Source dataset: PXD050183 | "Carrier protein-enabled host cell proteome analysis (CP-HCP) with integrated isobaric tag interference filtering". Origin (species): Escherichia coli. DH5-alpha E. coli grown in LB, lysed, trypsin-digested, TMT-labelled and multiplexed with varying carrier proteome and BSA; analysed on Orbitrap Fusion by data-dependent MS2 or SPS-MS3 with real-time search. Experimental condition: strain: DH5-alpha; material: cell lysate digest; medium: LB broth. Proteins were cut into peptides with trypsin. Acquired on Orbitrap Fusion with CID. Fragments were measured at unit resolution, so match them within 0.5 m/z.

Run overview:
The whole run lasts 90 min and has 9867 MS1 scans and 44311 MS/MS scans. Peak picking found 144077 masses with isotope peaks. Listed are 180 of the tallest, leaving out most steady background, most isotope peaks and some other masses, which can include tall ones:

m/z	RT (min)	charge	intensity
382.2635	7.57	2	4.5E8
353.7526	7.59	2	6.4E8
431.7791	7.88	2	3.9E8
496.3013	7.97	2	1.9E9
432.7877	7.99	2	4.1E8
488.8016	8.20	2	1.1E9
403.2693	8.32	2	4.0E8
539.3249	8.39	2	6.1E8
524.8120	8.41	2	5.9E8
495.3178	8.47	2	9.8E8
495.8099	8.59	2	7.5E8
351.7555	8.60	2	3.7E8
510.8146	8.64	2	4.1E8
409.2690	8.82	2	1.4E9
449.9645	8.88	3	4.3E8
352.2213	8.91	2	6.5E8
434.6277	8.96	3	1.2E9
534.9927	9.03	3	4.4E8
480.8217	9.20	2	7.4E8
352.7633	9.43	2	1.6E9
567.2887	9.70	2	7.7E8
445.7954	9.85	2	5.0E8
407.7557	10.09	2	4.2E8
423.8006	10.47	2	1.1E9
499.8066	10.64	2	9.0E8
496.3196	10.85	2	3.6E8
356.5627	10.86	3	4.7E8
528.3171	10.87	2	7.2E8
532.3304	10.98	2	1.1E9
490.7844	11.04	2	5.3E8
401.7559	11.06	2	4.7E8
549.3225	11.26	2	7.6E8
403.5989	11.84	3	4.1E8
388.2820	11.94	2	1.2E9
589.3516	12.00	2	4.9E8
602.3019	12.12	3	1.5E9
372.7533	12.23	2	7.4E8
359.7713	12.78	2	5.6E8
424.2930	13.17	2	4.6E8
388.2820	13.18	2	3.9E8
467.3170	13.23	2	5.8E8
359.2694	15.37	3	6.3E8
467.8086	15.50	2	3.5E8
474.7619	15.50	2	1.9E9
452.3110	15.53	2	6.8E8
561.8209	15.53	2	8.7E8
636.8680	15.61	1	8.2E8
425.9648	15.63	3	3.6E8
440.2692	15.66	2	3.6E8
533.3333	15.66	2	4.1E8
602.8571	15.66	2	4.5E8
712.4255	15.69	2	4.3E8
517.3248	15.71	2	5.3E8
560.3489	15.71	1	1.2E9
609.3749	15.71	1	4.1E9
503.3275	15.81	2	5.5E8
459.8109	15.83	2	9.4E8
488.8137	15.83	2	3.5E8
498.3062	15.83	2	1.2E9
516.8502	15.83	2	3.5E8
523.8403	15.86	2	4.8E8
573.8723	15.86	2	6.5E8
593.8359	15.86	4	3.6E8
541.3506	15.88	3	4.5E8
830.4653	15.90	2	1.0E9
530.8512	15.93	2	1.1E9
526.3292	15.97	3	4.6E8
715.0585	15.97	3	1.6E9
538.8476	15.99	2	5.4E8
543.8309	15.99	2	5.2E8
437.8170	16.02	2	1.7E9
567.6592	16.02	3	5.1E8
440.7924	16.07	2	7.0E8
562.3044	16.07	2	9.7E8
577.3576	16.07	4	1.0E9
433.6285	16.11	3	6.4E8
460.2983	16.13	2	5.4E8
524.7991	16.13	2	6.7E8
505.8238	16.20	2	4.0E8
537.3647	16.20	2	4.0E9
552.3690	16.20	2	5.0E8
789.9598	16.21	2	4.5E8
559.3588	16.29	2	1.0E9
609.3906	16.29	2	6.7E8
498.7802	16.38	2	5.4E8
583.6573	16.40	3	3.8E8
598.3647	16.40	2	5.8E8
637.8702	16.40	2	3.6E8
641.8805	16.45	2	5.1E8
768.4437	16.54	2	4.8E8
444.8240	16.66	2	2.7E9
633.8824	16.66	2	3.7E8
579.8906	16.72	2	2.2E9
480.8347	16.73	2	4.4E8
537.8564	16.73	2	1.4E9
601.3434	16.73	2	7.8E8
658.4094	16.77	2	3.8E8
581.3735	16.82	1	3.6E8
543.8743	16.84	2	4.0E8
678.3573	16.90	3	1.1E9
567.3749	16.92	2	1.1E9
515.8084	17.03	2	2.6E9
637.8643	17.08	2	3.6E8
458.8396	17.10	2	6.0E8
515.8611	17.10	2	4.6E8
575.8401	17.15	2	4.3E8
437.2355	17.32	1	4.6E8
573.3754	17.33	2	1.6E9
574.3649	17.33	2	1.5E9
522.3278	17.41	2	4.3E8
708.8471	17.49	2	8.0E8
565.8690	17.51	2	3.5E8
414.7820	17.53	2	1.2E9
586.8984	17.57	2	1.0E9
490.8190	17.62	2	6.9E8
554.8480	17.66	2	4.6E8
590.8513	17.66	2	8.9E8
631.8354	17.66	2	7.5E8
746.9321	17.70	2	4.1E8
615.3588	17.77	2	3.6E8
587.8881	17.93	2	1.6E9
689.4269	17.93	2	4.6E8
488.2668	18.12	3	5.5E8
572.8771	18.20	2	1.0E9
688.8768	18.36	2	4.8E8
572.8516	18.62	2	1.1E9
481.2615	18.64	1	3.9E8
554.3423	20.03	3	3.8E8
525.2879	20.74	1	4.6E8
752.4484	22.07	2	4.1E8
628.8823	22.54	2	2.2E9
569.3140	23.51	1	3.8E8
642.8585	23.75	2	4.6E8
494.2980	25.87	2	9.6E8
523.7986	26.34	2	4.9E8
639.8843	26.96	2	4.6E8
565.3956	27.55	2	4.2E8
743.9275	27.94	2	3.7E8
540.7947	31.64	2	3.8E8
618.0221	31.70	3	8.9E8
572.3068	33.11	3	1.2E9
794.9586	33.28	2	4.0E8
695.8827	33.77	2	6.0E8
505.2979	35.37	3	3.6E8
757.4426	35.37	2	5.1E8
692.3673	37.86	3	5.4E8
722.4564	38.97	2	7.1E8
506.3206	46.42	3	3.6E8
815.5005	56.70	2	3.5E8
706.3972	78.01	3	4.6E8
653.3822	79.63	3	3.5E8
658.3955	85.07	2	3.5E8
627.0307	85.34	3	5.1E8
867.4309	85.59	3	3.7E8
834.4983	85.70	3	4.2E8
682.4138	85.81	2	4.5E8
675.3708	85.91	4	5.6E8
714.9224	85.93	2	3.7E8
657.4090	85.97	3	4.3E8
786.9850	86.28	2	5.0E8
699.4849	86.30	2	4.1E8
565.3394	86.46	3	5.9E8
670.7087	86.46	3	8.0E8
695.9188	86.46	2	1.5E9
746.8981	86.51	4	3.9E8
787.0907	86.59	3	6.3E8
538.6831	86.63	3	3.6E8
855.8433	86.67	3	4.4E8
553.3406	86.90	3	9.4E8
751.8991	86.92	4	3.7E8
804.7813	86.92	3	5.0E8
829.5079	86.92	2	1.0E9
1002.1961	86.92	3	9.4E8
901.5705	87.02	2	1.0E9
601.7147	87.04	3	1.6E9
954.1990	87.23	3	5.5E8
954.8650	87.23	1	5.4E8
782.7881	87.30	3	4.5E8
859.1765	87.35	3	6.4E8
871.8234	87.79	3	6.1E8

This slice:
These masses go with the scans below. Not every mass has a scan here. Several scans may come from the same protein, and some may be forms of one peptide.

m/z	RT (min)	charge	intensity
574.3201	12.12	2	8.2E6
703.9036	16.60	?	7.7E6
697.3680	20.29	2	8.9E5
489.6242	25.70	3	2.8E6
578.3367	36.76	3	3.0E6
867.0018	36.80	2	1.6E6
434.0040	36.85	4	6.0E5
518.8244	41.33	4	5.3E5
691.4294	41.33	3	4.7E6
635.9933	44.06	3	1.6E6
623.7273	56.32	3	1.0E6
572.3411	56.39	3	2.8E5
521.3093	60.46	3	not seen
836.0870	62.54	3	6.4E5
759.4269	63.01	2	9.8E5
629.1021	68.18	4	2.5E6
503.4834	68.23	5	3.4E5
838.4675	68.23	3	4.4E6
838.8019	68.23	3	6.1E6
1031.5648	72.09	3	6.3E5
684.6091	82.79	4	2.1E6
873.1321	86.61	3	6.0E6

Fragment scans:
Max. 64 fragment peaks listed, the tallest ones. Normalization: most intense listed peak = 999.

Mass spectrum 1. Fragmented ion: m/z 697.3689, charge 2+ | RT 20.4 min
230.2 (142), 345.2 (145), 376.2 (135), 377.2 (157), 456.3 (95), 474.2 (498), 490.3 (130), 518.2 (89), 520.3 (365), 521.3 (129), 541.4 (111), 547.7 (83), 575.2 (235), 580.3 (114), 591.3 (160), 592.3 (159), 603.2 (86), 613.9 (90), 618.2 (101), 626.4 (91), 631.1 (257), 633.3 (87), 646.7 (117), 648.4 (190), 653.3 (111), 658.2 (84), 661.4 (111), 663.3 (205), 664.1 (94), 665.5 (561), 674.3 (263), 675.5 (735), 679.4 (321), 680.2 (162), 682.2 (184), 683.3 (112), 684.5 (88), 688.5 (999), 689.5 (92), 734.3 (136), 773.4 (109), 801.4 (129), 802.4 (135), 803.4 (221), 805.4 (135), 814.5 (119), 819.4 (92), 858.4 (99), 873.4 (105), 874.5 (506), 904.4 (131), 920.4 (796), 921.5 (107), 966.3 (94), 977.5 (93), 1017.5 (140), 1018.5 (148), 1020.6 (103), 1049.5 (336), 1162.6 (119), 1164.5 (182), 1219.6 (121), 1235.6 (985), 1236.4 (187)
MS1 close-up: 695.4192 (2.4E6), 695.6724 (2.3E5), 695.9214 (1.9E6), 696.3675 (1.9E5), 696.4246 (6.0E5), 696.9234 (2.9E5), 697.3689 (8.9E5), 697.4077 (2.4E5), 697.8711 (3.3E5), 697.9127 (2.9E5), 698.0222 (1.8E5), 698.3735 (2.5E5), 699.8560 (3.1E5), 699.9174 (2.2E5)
Ion assignments: 345.2 y3 | 474.2 y4 | 521.3 b3 | 592.3 b4 | 663.3 b5 | 664.1 b5 M+1 | 688.5 p-H2O++ | 734.3 b6 | 802.4 y8 | 805.4 b7 | 873.4 y9 | 920.4 b8 | 921.5 b8 M+1 | 1020.6 y10 | 1049.5 b9 | 1162.6 b10 | 1219.6 b11
Top candidate: [+229.1629]-GSFAAAADELGR
Confidence: 99%
Alternative assignments: none
Source protein: HTH-type transcriptional regulator YhaJ (yhaJ, P67661)

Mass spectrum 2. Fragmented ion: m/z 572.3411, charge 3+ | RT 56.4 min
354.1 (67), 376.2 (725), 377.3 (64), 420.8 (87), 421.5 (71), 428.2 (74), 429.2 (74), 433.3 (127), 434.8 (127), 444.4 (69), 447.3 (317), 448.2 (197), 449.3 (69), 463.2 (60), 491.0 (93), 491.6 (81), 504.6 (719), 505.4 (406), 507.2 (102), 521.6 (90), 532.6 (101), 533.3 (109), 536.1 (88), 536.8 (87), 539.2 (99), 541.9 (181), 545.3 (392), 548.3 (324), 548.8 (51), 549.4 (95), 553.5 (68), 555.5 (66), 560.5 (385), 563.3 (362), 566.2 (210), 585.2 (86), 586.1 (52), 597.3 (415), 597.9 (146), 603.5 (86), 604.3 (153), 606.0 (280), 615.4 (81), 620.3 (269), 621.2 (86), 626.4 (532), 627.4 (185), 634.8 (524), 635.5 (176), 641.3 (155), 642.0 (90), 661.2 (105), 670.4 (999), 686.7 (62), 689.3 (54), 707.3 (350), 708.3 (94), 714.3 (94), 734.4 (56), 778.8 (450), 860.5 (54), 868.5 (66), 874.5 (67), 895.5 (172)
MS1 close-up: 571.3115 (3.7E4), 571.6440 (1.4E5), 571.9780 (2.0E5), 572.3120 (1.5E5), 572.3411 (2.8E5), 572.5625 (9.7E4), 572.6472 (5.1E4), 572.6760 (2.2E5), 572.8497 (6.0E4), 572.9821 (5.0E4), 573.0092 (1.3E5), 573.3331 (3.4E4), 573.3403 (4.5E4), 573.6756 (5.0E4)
Ion assignments: 354.1 y4++ | 376.2 y1 | 377.3 y1 M+1 | 545.3 y8++ | 548.3 b9++ | 606.0 b10++ | 620.3 y3 | 621.2 y3 M+1 | 626.4 b4 | 627.4 b4 M+1 | 670.4 b11++ | 689.3 y4-H2O | 707.3 y4 | 708.3 y4 M+1 | 895.5 b7
Top candidate: [+229.1629]-AVLLPGDLSDEK[+229.1629]
Confidence: 99%
Alternative assignments: none
Source protein: Uncharacterized oxidoreductase YghA (yghA, P0AG85)

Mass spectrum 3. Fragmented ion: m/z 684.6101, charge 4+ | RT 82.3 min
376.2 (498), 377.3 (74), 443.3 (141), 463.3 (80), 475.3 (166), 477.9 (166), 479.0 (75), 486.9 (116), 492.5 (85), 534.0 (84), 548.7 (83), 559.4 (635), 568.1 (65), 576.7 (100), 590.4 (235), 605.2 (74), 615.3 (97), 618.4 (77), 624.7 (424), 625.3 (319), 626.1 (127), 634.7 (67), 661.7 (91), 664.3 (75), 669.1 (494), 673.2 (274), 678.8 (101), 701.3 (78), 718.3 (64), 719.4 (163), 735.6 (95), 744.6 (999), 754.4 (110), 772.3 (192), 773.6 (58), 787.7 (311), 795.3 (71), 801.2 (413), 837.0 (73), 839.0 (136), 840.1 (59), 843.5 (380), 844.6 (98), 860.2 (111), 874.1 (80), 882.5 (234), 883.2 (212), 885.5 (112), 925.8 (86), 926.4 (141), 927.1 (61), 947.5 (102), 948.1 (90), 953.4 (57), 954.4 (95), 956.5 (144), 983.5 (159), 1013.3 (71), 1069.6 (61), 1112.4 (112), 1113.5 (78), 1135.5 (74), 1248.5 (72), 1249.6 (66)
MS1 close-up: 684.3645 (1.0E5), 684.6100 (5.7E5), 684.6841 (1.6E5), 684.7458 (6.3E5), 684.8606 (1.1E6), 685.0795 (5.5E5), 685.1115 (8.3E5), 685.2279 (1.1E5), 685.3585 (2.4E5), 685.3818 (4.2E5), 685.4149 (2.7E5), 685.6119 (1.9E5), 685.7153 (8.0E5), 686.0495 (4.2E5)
Ion assignments: 376.2 y1 | 377.3 y1 M+1 | 443.3 b7++ | 475.3 y2 | 486.9 b8++ | 590.4 y3 | 624.7 b10++ | 664.3 b11-H2O++ | 701.3 b5 | 718.3 y4 | 744.6 y11++ | 754.4 b6-H2O | 772.3 b6 | 787.7 b13++ | 801.2 y12++ | 882.5 y13++ | 885.5 b7 | 926.4 y14++ | 1135.5 b9 | 1248.5 b10 | 1249.6 b10 M+1
Top candidate: [+229.1629]-EGADVAISYLPVEEEDAQDVK[+229.1629]
Confidence: 99%
Alternative assignments: none
Source protein: Uncharacterized oxidoreductase YghA (yghA, P0AG85)

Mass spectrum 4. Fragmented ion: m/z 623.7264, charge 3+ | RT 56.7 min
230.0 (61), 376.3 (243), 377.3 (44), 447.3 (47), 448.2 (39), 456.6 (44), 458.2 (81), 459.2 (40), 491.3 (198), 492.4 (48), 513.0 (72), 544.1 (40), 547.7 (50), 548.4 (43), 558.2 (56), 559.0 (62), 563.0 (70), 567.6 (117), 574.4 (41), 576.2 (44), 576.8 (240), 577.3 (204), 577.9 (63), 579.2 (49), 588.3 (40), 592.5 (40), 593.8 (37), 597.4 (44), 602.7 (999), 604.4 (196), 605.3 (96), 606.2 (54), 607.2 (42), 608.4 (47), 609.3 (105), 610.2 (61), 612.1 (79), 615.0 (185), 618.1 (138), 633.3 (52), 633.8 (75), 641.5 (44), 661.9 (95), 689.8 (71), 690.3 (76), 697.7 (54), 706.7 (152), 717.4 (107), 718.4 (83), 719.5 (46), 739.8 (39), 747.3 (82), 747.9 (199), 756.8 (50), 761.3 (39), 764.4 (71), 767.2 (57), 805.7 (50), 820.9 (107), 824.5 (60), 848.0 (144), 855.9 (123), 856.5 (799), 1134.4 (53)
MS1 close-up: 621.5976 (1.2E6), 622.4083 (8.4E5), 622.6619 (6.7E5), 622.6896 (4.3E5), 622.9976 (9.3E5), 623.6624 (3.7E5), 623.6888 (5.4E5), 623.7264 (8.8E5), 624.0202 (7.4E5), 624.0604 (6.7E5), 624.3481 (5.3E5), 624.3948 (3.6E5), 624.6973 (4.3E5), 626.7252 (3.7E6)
Ion assignments: 376.3 y1 | 377.3 y1 M+1 | 491.3 y2 | 492.4 y2 M+1 | 513.0 b7++ | 576.8 b8++ | 604.4 y3 | 605.3 y3 M+1 | 618.1 p-H2O+++ | 633.3 b9++ | 689.8 b10++ | 717.4 y4 | 747.9 b11++ | 824.5 b5
Top candidate: [+229.1629]-ERPVLTVQLLDK[+229.1629]
Confidence: 99%
Alternative assignments: none
Source protein: HTH-type transcriptional regulator YhaJ (yhaJ, P67661)

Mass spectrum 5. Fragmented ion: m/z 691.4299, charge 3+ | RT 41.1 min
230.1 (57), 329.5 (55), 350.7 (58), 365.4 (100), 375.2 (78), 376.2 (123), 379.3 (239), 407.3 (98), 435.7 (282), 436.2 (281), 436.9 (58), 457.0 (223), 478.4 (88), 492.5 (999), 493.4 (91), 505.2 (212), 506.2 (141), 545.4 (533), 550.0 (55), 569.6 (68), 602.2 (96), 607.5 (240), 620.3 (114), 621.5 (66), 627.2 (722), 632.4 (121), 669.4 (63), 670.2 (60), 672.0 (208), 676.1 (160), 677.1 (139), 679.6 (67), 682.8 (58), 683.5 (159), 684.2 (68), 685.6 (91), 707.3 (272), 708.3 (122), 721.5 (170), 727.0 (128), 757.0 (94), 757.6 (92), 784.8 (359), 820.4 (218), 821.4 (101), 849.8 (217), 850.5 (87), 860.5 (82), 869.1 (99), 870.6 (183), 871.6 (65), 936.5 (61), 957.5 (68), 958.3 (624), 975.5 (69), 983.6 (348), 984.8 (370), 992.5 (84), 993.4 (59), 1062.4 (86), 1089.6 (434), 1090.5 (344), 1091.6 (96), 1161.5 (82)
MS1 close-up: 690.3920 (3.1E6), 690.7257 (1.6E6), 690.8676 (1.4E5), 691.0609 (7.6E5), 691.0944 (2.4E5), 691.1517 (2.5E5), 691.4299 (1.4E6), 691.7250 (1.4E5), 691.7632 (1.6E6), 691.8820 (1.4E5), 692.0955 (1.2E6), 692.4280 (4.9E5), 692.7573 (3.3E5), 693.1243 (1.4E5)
Compared with scan 2, this peptide measures about 357.27 Da heavier. Recurring here: that scan's y1, y3, y4 and y8++. Shifted by that mass, divided by the ion's charge: scan 2's b4 to 983.6 (b5 here), b9++ to 727.0 (b10++ here), b10++ to 784.8 (b11++ here).
Ion assignments: 376.2 y1 | 379.3 b3++ | 435.7 b4++ | 492.5 b5++ | 505.2 y2 | 545.4 y8++ | 569.6 b7++ | 602.2 y9++ or y3-H2O | 620.3 y3 | 627.2 b8++ | 683.5 b9++ | 685.6 p-H2O+++ | 707.3 y4 | 708.3 y4 M+1 | 727.0 b10++ | 757.6 b3 | 784.8 b11++ | 820.4 y5 | 821.4 y5 M+1 | 870.6 b4 | 871.6 b4 M+1 | 975.5 y7-NH3 | 983.6 b5 | 992.5 y7 | 993.4 y7 M+1 | 1089.6 y8 | 1090.5 y8 M+1
Top candidate: [+229.1629]-K[+229.1629]AVLLPGDLSDEK[+229.1629]
Confidence: 99%
Alternative assignments: none
Source protein: Uncharacterized oxidoreductase YghA (yghA, P0AG85)

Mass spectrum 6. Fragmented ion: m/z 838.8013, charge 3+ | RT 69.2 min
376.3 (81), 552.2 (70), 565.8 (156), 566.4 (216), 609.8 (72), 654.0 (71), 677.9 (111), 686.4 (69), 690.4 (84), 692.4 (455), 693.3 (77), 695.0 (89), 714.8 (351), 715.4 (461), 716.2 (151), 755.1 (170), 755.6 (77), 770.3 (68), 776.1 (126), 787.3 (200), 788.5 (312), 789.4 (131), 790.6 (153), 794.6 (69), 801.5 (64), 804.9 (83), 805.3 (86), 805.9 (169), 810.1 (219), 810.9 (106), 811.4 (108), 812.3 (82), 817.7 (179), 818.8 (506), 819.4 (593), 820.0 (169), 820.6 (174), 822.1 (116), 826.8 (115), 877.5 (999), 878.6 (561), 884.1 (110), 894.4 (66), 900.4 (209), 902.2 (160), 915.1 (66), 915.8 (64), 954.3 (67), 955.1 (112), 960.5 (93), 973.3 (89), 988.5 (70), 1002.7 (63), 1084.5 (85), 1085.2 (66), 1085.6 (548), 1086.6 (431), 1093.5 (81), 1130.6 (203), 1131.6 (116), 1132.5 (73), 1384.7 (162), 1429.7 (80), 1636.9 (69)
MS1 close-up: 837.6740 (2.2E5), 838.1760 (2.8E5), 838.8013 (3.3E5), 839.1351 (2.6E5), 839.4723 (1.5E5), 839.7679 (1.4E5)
Ion assignments: 376.3 y1 | 565.8 y9++ | 686.4 b6 | 692.4 b13++ | 714.8 y12++ | 787.3 b7 | 810.1 b16-H2O++ | 819.4 b16++ | 877.5 y6 | 878.6 y6 M+1 | 900.4 b8 | 960.5 b19++ | 1085.6 b10 | 1086.6 b10 M+1 | 1130.6 y9 | 1131.6 y9 M+1 | 1636.9 b16
Top candidate: [+229.1629]-AGSGALTLGQPNSPGVPADFAK[+229.1629] at M+1
Confidence: 80%
Alternative assignments: anything else (confidence 20%)
Source protein: Glutamate-1-semialdehyde 2,1-aminomutase (hemL, P23893), if the peptide is right

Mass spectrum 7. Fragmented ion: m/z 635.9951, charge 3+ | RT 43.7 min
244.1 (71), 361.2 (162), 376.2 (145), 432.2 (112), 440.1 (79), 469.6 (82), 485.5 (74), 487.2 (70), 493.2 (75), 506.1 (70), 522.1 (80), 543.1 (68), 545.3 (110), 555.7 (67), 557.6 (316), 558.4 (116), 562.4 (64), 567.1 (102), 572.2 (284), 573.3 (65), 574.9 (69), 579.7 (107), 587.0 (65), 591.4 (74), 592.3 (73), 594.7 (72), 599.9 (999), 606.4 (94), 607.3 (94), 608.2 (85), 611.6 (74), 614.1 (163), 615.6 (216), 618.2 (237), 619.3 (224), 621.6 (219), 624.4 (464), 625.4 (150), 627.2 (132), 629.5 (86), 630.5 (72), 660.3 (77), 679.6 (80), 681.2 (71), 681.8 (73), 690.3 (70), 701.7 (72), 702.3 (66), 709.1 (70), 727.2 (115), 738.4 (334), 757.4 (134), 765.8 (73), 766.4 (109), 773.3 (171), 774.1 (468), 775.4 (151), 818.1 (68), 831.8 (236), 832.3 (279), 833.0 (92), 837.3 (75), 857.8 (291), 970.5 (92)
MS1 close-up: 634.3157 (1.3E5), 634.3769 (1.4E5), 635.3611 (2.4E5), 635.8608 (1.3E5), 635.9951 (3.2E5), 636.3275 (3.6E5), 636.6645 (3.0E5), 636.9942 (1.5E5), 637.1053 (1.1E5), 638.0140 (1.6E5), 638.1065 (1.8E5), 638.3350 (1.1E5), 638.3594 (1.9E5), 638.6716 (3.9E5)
Ion assignments: 361.2 y3 | 432.2 y4 | 469.6 y8++ | 545.3 y5 | 557.6 b7-H2O++ | 567.1 b7++ | 599.9 y10++ | 660.3 y6 | 690.3 b4-H2O | 757.4 y13++ | 773.3 b11++ | 774.1 y7
Top candidate: [+229.1629]-YTLTC[+57.0215]TYNDLASVR
Confidence: 99%
Alternative assignments: none
Source protein: Glutamate-1-semialdehyde 2,1-aminomutase (hemL, P23893)

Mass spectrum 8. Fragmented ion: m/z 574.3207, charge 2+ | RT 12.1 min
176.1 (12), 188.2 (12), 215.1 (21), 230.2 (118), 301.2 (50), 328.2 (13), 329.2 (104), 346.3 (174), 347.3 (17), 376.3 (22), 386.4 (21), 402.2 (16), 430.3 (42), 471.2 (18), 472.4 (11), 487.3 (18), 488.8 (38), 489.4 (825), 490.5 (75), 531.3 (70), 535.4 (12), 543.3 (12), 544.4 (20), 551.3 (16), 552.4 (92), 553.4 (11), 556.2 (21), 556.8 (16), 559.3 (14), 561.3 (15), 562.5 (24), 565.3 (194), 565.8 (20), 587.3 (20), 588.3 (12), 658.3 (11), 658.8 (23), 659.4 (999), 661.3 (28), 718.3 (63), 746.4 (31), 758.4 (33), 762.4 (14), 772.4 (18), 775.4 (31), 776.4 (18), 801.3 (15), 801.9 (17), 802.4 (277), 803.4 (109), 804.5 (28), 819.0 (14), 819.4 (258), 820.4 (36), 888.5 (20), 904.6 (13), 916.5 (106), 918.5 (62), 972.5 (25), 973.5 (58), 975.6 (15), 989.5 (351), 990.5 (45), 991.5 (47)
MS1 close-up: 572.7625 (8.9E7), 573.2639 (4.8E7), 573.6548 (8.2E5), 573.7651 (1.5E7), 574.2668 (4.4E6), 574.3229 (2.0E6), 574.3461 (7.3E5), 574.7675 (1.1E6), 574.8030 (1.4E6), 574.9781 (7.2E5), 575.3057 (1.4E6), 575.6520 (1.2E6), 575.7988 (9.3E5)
Ion assignments: 215.1 y2-NH3 | 301.2 a1 | 329.2 b1 | 430.3 b2 | 489.4 y5 | 490.5 y5 M+1 | 565.3 p-H2O++ | 659.4 b5 | 661.3 y7 | 718.3 y8 | 746.4 b6 | 775.4 a7 | 802.4 y9-NH3 | 819.4 y9 | 820.4 y9 M+1 | 916.5 b8 | 973.5 b9
Top candidate: [+229.1629]-VTGGDSGIGR
Confidence: 99%
Alternative assignments: none
Source protein: Uncharacterized oxidoreductase YghA (yghA, P0AG85)

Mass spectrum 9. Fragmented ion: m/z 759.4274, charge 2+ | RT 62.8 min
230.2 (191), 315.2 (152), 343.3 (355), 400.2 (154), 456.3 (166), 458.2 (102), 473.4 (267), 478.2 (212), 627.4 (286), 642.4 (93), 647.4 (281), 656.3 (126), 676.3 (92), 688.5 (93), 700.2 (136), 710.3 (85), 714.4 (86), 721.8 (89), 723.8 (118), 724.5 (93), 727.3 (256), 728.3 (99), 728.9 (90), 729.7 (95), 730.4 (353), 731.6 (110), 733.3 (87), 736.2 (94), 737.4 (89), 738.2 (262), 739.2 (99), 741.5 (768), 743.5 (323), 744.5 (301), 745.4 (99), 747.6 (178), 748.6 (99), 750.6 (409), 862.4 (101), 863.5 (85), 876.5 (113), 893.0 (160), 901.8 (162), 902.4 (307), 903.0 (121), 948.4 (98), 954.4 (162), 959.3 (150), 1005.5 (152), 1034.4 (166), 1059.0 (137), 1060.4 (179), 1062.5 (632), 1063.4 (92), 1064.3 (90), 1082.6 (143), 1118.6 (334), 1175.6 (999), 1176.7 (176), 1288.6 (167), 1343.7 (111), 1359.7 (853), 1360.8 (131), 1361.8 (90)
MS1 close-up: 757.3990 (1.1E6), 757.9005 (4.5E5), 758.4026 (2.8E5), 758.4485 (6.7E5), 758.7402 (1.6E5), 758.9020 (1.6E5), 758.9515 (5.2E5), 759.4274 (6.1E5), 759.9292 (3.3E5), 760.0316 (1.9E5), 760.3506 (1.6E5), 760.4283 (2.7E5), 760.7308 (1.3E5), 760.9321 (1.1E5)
Ion assignments: 315.2 a1 | 343.3 b1 | 456.3 b2 | 627.4 b5 | 730.4 a6 | 750.6 p-H2O++ | 948.4 y10 | 1005.5 y11 | 1062.5 y12 | 1063.4 y12 M+1 | 1082.6 b10 | 1175.6 y13 | 1176.7 y13 M+1 | 1343.7 b13
Top candidate: [+229.1629]-IIGGGMPVGAFGGR
Confidence: 90%
Alternative assignments: none
Source protein: Glutamate-1-semialdehyde 2,1-aminomutase (hemL, P23893)

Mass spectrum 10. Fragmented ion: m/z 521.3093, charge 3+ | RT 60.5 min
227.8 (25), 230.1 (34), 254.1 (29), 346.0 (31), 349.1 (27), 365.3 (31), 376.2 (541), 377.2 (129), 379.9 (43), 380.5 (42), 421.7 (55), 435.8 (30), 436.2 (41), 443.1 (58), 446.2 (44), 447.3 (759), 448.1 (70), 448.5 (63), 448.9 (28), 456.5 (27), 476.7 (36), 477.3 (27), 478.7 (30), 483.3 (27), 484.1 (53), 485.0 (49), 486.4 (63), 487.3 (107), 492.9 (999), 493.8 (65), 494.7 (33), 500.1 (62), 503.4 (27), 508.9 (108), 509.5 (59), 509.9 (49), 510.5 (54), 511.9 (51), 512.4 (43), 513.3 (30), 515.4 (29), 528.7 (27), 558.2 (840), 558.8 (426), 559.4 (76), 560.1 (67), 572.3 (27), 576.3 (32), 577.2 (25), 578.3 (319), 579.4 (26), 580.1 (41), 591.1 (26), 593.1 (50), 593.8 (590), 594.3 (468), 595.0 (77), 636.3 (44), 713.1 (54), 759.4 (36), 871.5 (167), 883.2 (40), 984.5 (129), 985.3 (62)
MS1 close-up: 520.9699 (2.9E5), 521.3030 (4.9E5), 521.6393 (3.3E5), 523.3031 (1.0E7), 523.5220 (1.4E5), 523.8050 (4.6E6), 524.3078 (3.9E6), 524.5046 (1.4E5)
Ion assignments: 376.2 y1 | 377.2 y1 M+1 | 436.2 b7++ | 447.3 y2 | 448.1 y2 M+1 | 492.9 b8++ | 558.2 b9++ | 578.3 y3 | 579.4 y3 M+1 | 593.8 b10++ | 871.5 b7 | 984.5 b8 | 985.3 b8 M+1
Top candidate: [+229.1629]-EVDALGGLMAK[+229.1629]
Confidence: 60%
Alternative assignments: anything else (confidence 40%)
Source protein: tRNA uridine 5-carboxymethylaminomethyl modification enzyme MnmG (mnmG, Q8XAY0), if the peptide is right

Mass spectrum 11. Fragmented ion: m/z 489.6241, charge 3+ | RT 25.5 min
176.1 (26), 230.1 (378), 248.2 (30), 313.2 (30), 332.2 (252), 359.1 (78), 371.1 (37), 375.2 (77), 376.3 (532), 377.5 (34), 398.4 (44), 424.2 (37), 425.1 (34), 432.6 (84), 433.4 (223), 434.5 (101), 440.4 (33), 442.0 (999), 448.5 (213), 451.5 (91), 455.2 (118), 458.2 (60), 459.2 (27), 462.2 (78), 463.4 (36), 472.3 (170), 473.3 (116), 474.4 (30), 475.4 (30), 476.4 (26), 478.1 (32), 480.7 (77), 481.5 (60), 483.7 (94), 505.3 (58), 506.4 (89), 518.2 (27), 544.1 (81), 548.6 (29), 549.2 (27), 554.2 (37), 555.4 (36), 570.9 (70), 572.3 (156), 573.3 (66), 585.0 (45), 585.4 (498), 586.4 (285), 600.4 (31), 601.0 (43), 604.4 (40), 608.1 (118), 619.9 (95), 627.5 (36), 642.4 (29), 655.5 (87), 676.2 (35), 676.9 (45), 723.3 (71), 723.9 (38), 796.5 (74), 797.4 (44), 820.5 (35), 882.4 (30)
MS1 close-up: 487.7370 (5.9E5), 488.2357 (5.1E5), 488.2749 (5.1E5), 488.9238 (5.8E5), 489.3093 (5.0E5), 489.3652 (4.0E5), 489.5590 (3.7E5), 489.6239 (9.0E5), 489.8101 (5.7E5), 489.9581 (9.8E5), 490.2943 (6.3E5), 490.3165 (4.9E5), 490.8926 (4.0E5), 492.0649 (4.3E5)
Ion assignments: 230.1 y4++ | 359.1 b1 | 371.1 y3 | 442.0 y9++ | 448.5 b7++ | 458.2 y4 | 472.3 b2 | 483.7 p-H2O+++ | 572.3 y5 | 573.3 y5 M+1 | 585.4 b3 | 796.5 b6 | 797.4 b6 M+1 | 882.4 y9
Top candidate: [+229.1629]-ELIPGGVNSPVR
Confidence: 99%
Alternative assignments: none
Source protein: Glutamate-1-semialdehyde 2,1-aminomutase (hemL, P23893)

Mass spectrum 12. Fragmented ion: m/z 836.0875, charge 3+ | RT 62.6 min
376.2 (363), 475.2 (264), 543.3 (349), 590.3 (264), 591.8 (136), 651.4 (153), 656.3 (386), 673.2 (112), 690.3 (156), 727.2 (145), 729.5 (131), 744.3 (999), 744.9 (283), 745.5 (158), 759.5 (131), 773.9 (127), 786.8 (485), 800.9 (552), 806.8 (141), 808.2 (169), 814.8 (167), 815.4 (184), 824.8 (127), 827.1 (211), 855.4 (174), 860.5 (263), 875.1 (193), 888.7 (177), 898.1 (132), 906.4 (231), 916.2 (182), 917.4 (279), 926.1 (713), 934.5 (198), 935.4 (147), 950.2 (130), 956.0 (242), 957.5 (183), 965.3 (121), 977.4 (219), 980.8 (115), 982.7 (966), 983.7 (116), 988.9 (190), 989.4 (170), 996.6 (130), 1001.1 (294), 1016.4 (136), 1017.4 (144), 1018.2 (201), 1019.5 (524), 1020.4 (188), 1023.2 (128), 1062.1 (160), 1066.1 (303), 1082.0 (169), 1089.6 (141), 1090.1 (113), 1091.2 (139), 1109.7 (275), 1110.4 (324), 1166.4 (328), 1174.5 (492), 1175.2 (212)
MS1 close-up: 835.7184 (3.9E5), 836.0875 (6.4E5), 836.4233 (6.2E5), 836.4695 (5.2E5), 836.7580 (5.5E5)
Compared with scan 3, this peptide measures about 229.17 Da lighter. Recurring here: that scan's y1, y2, y3, y11++, y12++ and y14++. Moved by the same mass: that scan's b6 to 543.3, b7 to 656.3, b9 to 906.4, b10 to 1019.5.
Ion assignments: 376.2 y1 | 475.2 y2 | 543.3 b6 | 590.3 y3 | 656.3 b7 | 744.3 y11++ | 800.9 y12++ | 906.4 b9 | 926.1 y14++ | 982.7 y15++ | 1016.4 b19++ or y7-NH3 | 1018.2 y16++ | 1019.5 b10 | 1020.4 b10 M+1 | 1066.1 b20++
Top candidate: EGADVAISYLPVEEEDAQDVK[+229.1629]
Confidence: 90%
Alternative assignments: none
Source protein: Uncharacterized oxidoreductase YghA (yghA, P0AG85)

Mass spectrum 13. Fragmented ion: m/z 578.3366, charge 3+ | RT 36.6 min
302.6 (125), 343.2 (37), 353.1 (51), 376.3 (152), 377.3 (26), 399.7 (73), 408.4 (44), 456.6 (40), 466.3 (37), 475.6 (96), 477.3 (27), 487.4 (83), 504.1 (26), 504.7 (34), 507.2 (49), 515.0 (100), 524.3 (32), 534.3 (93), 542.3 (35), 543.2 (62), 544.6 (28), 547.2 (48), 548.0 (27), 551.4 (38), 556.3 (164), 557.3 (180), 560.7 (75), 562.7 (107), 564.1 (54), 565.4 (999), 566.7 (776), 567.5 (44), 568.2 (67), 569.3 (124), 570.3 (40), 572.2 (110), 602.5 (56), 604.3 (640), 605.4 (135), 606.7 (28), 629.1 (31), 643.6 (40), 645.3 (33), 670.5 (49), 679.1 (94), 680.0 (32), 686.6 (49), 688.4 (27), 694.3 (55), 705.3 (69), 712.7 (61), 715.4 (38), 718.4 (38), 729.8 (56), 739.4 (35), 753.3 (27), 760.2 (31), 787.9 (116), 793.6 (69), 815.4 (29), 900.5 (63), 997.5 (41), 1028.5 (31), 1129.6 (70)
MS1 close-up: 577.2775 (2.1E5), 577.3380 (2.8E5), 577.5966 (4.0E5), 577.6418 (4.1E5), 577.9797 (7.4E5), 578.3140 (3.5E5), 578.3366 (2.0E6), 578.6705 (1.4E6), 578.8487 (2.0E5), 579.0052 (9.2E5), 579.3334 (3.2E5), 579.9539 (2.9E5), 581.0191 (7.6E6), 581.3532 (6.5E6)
Ion assignments: 302.6 y3++ | 343.2 b1 | 376.3 y1 | 377.3 y1 M+1 | 507.2 y2 | 515.0 b7++ | 556.3 b8-H2O++ | 565.4 b8++ | 604.3 y3 | 605.4 y3 M+1 | 688.4 y4-NH3 | 705.3 y4 | 715.4 b4 | 900.5 b6 | 1028.5 b7 | 1129.6 b8
Top candidate: [+229.1629]-IPQFGQQTPMK[+229.1629]
Confidence: 99%
Alternative assignments: none
Source protein: Uncharacterized oxidoreductase YghA (yghA, P0AG85)

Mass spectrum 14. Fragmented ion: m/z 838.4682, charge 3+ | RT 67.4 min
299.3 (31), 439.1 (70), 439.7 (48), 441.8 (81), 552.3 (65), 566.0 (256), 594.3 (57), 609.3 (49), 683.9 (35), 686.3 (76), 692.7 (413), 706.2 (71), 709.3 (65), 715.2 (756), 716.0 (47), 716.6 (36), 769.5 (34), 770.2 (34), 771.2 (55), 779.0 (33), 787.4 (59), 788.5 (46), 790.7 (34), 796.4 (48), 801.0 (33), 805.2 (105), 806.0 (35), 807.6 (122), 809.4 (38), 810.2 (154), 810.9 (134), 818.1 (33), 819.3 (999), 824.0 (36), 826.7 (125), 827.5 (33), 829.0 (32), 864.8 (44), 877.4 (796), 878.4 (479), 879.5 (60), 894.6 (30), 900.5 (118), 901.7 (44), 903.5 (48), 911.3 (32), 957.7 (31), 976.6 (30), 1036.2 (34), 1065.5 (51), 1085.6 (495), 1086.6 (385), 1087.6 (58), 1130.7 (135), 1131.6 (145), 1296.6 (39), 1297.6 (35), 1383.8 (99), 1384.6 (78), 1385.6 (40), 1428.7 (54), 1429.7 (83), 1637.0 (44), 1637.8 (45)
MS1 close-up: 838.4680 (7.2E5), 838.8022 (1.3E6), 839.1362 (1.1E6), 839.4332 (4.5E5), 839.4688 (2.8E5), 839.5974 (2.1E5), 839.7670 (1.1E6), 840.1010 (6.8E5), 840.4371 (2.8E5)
Ion assignments: 566.0 y9++ | 594.3 y3 | 609.3 y10++ | 686.3 b6 | 692.7 b13++ | 709.3 y4 | 715.2 y12++ | 779.0 y13++ | 787.4 b7 | 807.6 y14++ | 810.2 b16-H2O++ | 819.3 b16++ | 877.4 y6 | 878.4 y6 M+1 | 900.5 b8 | 976.6 y7 | 1085.6 b10 | 1086.6 b10 M+1 | 1130.7 y9 | 1296.6 b12 | 1297.6 b12 M+1 | 1383.8 b13 | 1384.6 b13 M+1 | 1428.7 y12 | 1637.0 b16 | 1637.8 b16 M+1
Top candidate: [+229.1629]-AGSGALTLGQPNSPGVPADFAK[+229.1629]
Confidence: 99%
Alternative assignments: none
Source protein: Glutamate-1-semialdehyde 2,1-aminomutase (hemL, P23893)

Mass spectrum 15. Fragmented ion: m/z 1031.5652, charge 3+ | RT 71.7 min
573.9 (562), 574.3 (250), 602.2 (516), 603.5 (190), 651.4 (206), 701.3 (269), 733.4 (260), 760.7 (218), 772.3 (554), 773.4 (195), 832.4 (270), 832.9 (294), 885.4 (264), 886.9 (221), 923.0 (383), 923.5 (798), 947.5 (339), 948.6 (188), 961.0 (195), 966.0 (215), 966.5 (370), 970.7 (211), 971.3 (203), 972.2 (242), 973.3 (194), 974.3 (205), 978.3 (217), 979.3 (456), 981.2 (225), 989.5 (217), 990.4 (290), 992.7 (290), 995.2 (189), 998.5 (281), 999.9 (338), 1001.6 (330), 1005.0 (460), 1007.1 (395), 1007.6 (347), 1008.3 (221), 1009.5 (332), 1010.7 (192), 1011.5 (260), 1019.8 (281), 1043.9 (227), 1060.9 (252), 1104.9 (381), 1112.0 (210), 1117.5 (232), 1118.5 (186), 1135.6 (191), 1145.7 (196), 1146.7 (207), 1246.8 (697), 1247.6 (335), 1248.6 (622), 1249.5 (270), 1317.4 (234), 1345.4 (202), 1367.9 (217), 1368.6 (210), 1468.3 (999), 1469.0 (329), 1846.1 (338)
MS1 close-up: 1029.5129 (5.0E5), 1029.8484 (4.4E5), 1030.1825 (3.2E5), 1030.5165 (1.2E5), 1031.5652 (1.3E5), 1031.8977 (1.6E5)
Compared with scan 3, the neutral mass is about 357.26 Da heavier. The peaks in common include that scan's b5, b6, b7, b9 and b10. Shifted by that mass, divided by the ion's charge: that scan's y1 to 733.4 (y2 here), y2 to 832.4 (y3 here), y3 to 947.5 (y4 here), y11++ to 923.0 (y12++ here), y13++ to 1060.9 (y14++ here).
Ion assignments: 573.9 y6++ | 602.2 b4 | 701.3 b5 | 733.4 y2 | 772.3 b6 | 773.4 b6 M+1 | 832.4 y3 | 885.4 b7 | 923.0 y12++ | 947.5 y4 | 948.6 y4 M+1 | 970.7 y13-H2O++ | 974.3 b16++ | 979.3 y13++ | 1009.5 b17++ | 1060.9 y14++ | 1104.9 y15++ | 1117.5 b9-H2O | 1118.5 b9-H2O M+1 | 1135.6 b9 | 1146.7 y6 | 1248.6 b10 | 1249.5 b10 M+1 | 1367.9 y21++
Top candidate: [+229.1629]-EGADVAISYLPVEEEDAQDVK[+229.1629]K[+229.1629]
Confidence: 99%
Alternative assignments: none
Source protein: Uncharacterized oxidoreductase YghA (yghA, P0AG85)

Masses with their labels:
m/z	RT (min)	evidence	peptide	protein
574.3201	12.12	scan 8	[+229.1629]-VTGGDSGIGR	yghA
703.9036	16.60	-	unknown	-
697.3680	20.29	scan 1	[+229.1629]-GSFAAAADELGR	yhaJ
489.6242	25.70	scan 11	[+229.1629]-ELIPGGVNSPVR	hemL
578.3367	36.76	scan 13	[+229.1629]-IPQFGQQTPMK[+229.1629]	yghA
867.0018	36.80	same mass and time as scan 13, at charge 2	[+229.1629]-IPQFGQQTPMK[+229.1629]	yghA
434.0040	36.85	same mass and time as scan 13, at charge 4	[+229.1629]-IPQFGQQTPMK[+229.1629]	yghA
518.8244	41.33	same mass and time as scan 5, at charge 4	[+229.1629]-K[+229.1629]AVLLPGDLSDEK[+229.1629]	yghA
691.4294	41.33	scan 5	[+229.1629]-K[+229.1629]AVLLPGDLSDEK[+229.1629]	yghA
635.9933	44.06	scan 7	[+229.1629]-YTLTC[+57.0215]TYNDLASVR	hemL
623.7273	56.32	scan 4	[+229.1629]-ERPVLTVQLLDK[+229.1629]	yhaJ
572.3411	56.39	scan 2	[+229.1629]-AVLLPGDLSDEK[+229.1629]	yghA
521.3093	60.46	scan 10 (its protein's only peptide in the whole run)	[+229.1629]-EVDALGGLMAK[+229.1629] (uncertain)	mnmG, if the peptide is right (rests on one peptide)
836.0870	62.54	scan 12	EGADVAISYLPVEEEDAQDVK[+229.1629]	yghA
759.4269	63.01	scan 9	[+229.1629]-IIGGGMPVGAFGGR	hemL
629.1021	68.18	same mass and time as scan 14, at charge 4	[+229.1629]-AGSGALTLGQPNSPGVPADFAK[+229.1629]	hemL
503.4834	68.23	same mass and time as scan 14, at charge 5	[+229.1629]-AGSGALTLGQPNSPGVPADFAK[+229.1629]	hemL
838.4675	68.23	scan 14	[+229.1629]-AGSGALTLGQPNSPGVPADFAK[+229.1629]	hemL
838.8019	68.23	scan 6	[+229.1629]-AGSGALTLGQPNSPGVPADFAK[+229.1629] at M+1 (uncertain)	hemL, if the peptide is right
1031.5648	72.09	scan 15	[+229.1629]-EGADVAISYLPVEEEDAQDVK[+229.1629]K[+229.1629]	yghA
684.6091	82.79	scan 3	[+229.1629]-EGADVAISYLPVEEEDAQDVK[+229.1629]	yghA
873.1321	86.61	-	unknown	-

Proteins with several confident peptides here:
- Scans 1 and 4: 2 peptides of HTH-type transcriptional regulator YhaJ (yhaJ, P67661). These scans cover residues 22-33 and 208-219 of its 298 residues.
- Scans 2, 3, 5, 8, 12, 13 and 15: 6 peptides of Uncharacterized oxidoreductase YghA (yghA, P0AG85). These scans cover residues 54-63, 72-93, 101-113 and 247-257 of its 294 residues.
- Scans 7, 9, 11 and 14: 4 peptides of Glutamate-1-semialdehyde 2,1-aminomutase (hemL, P23893). These scans cover residues 13-24, 153-188 and 266-279 of its 426 residues. Scan 6 may belong here too.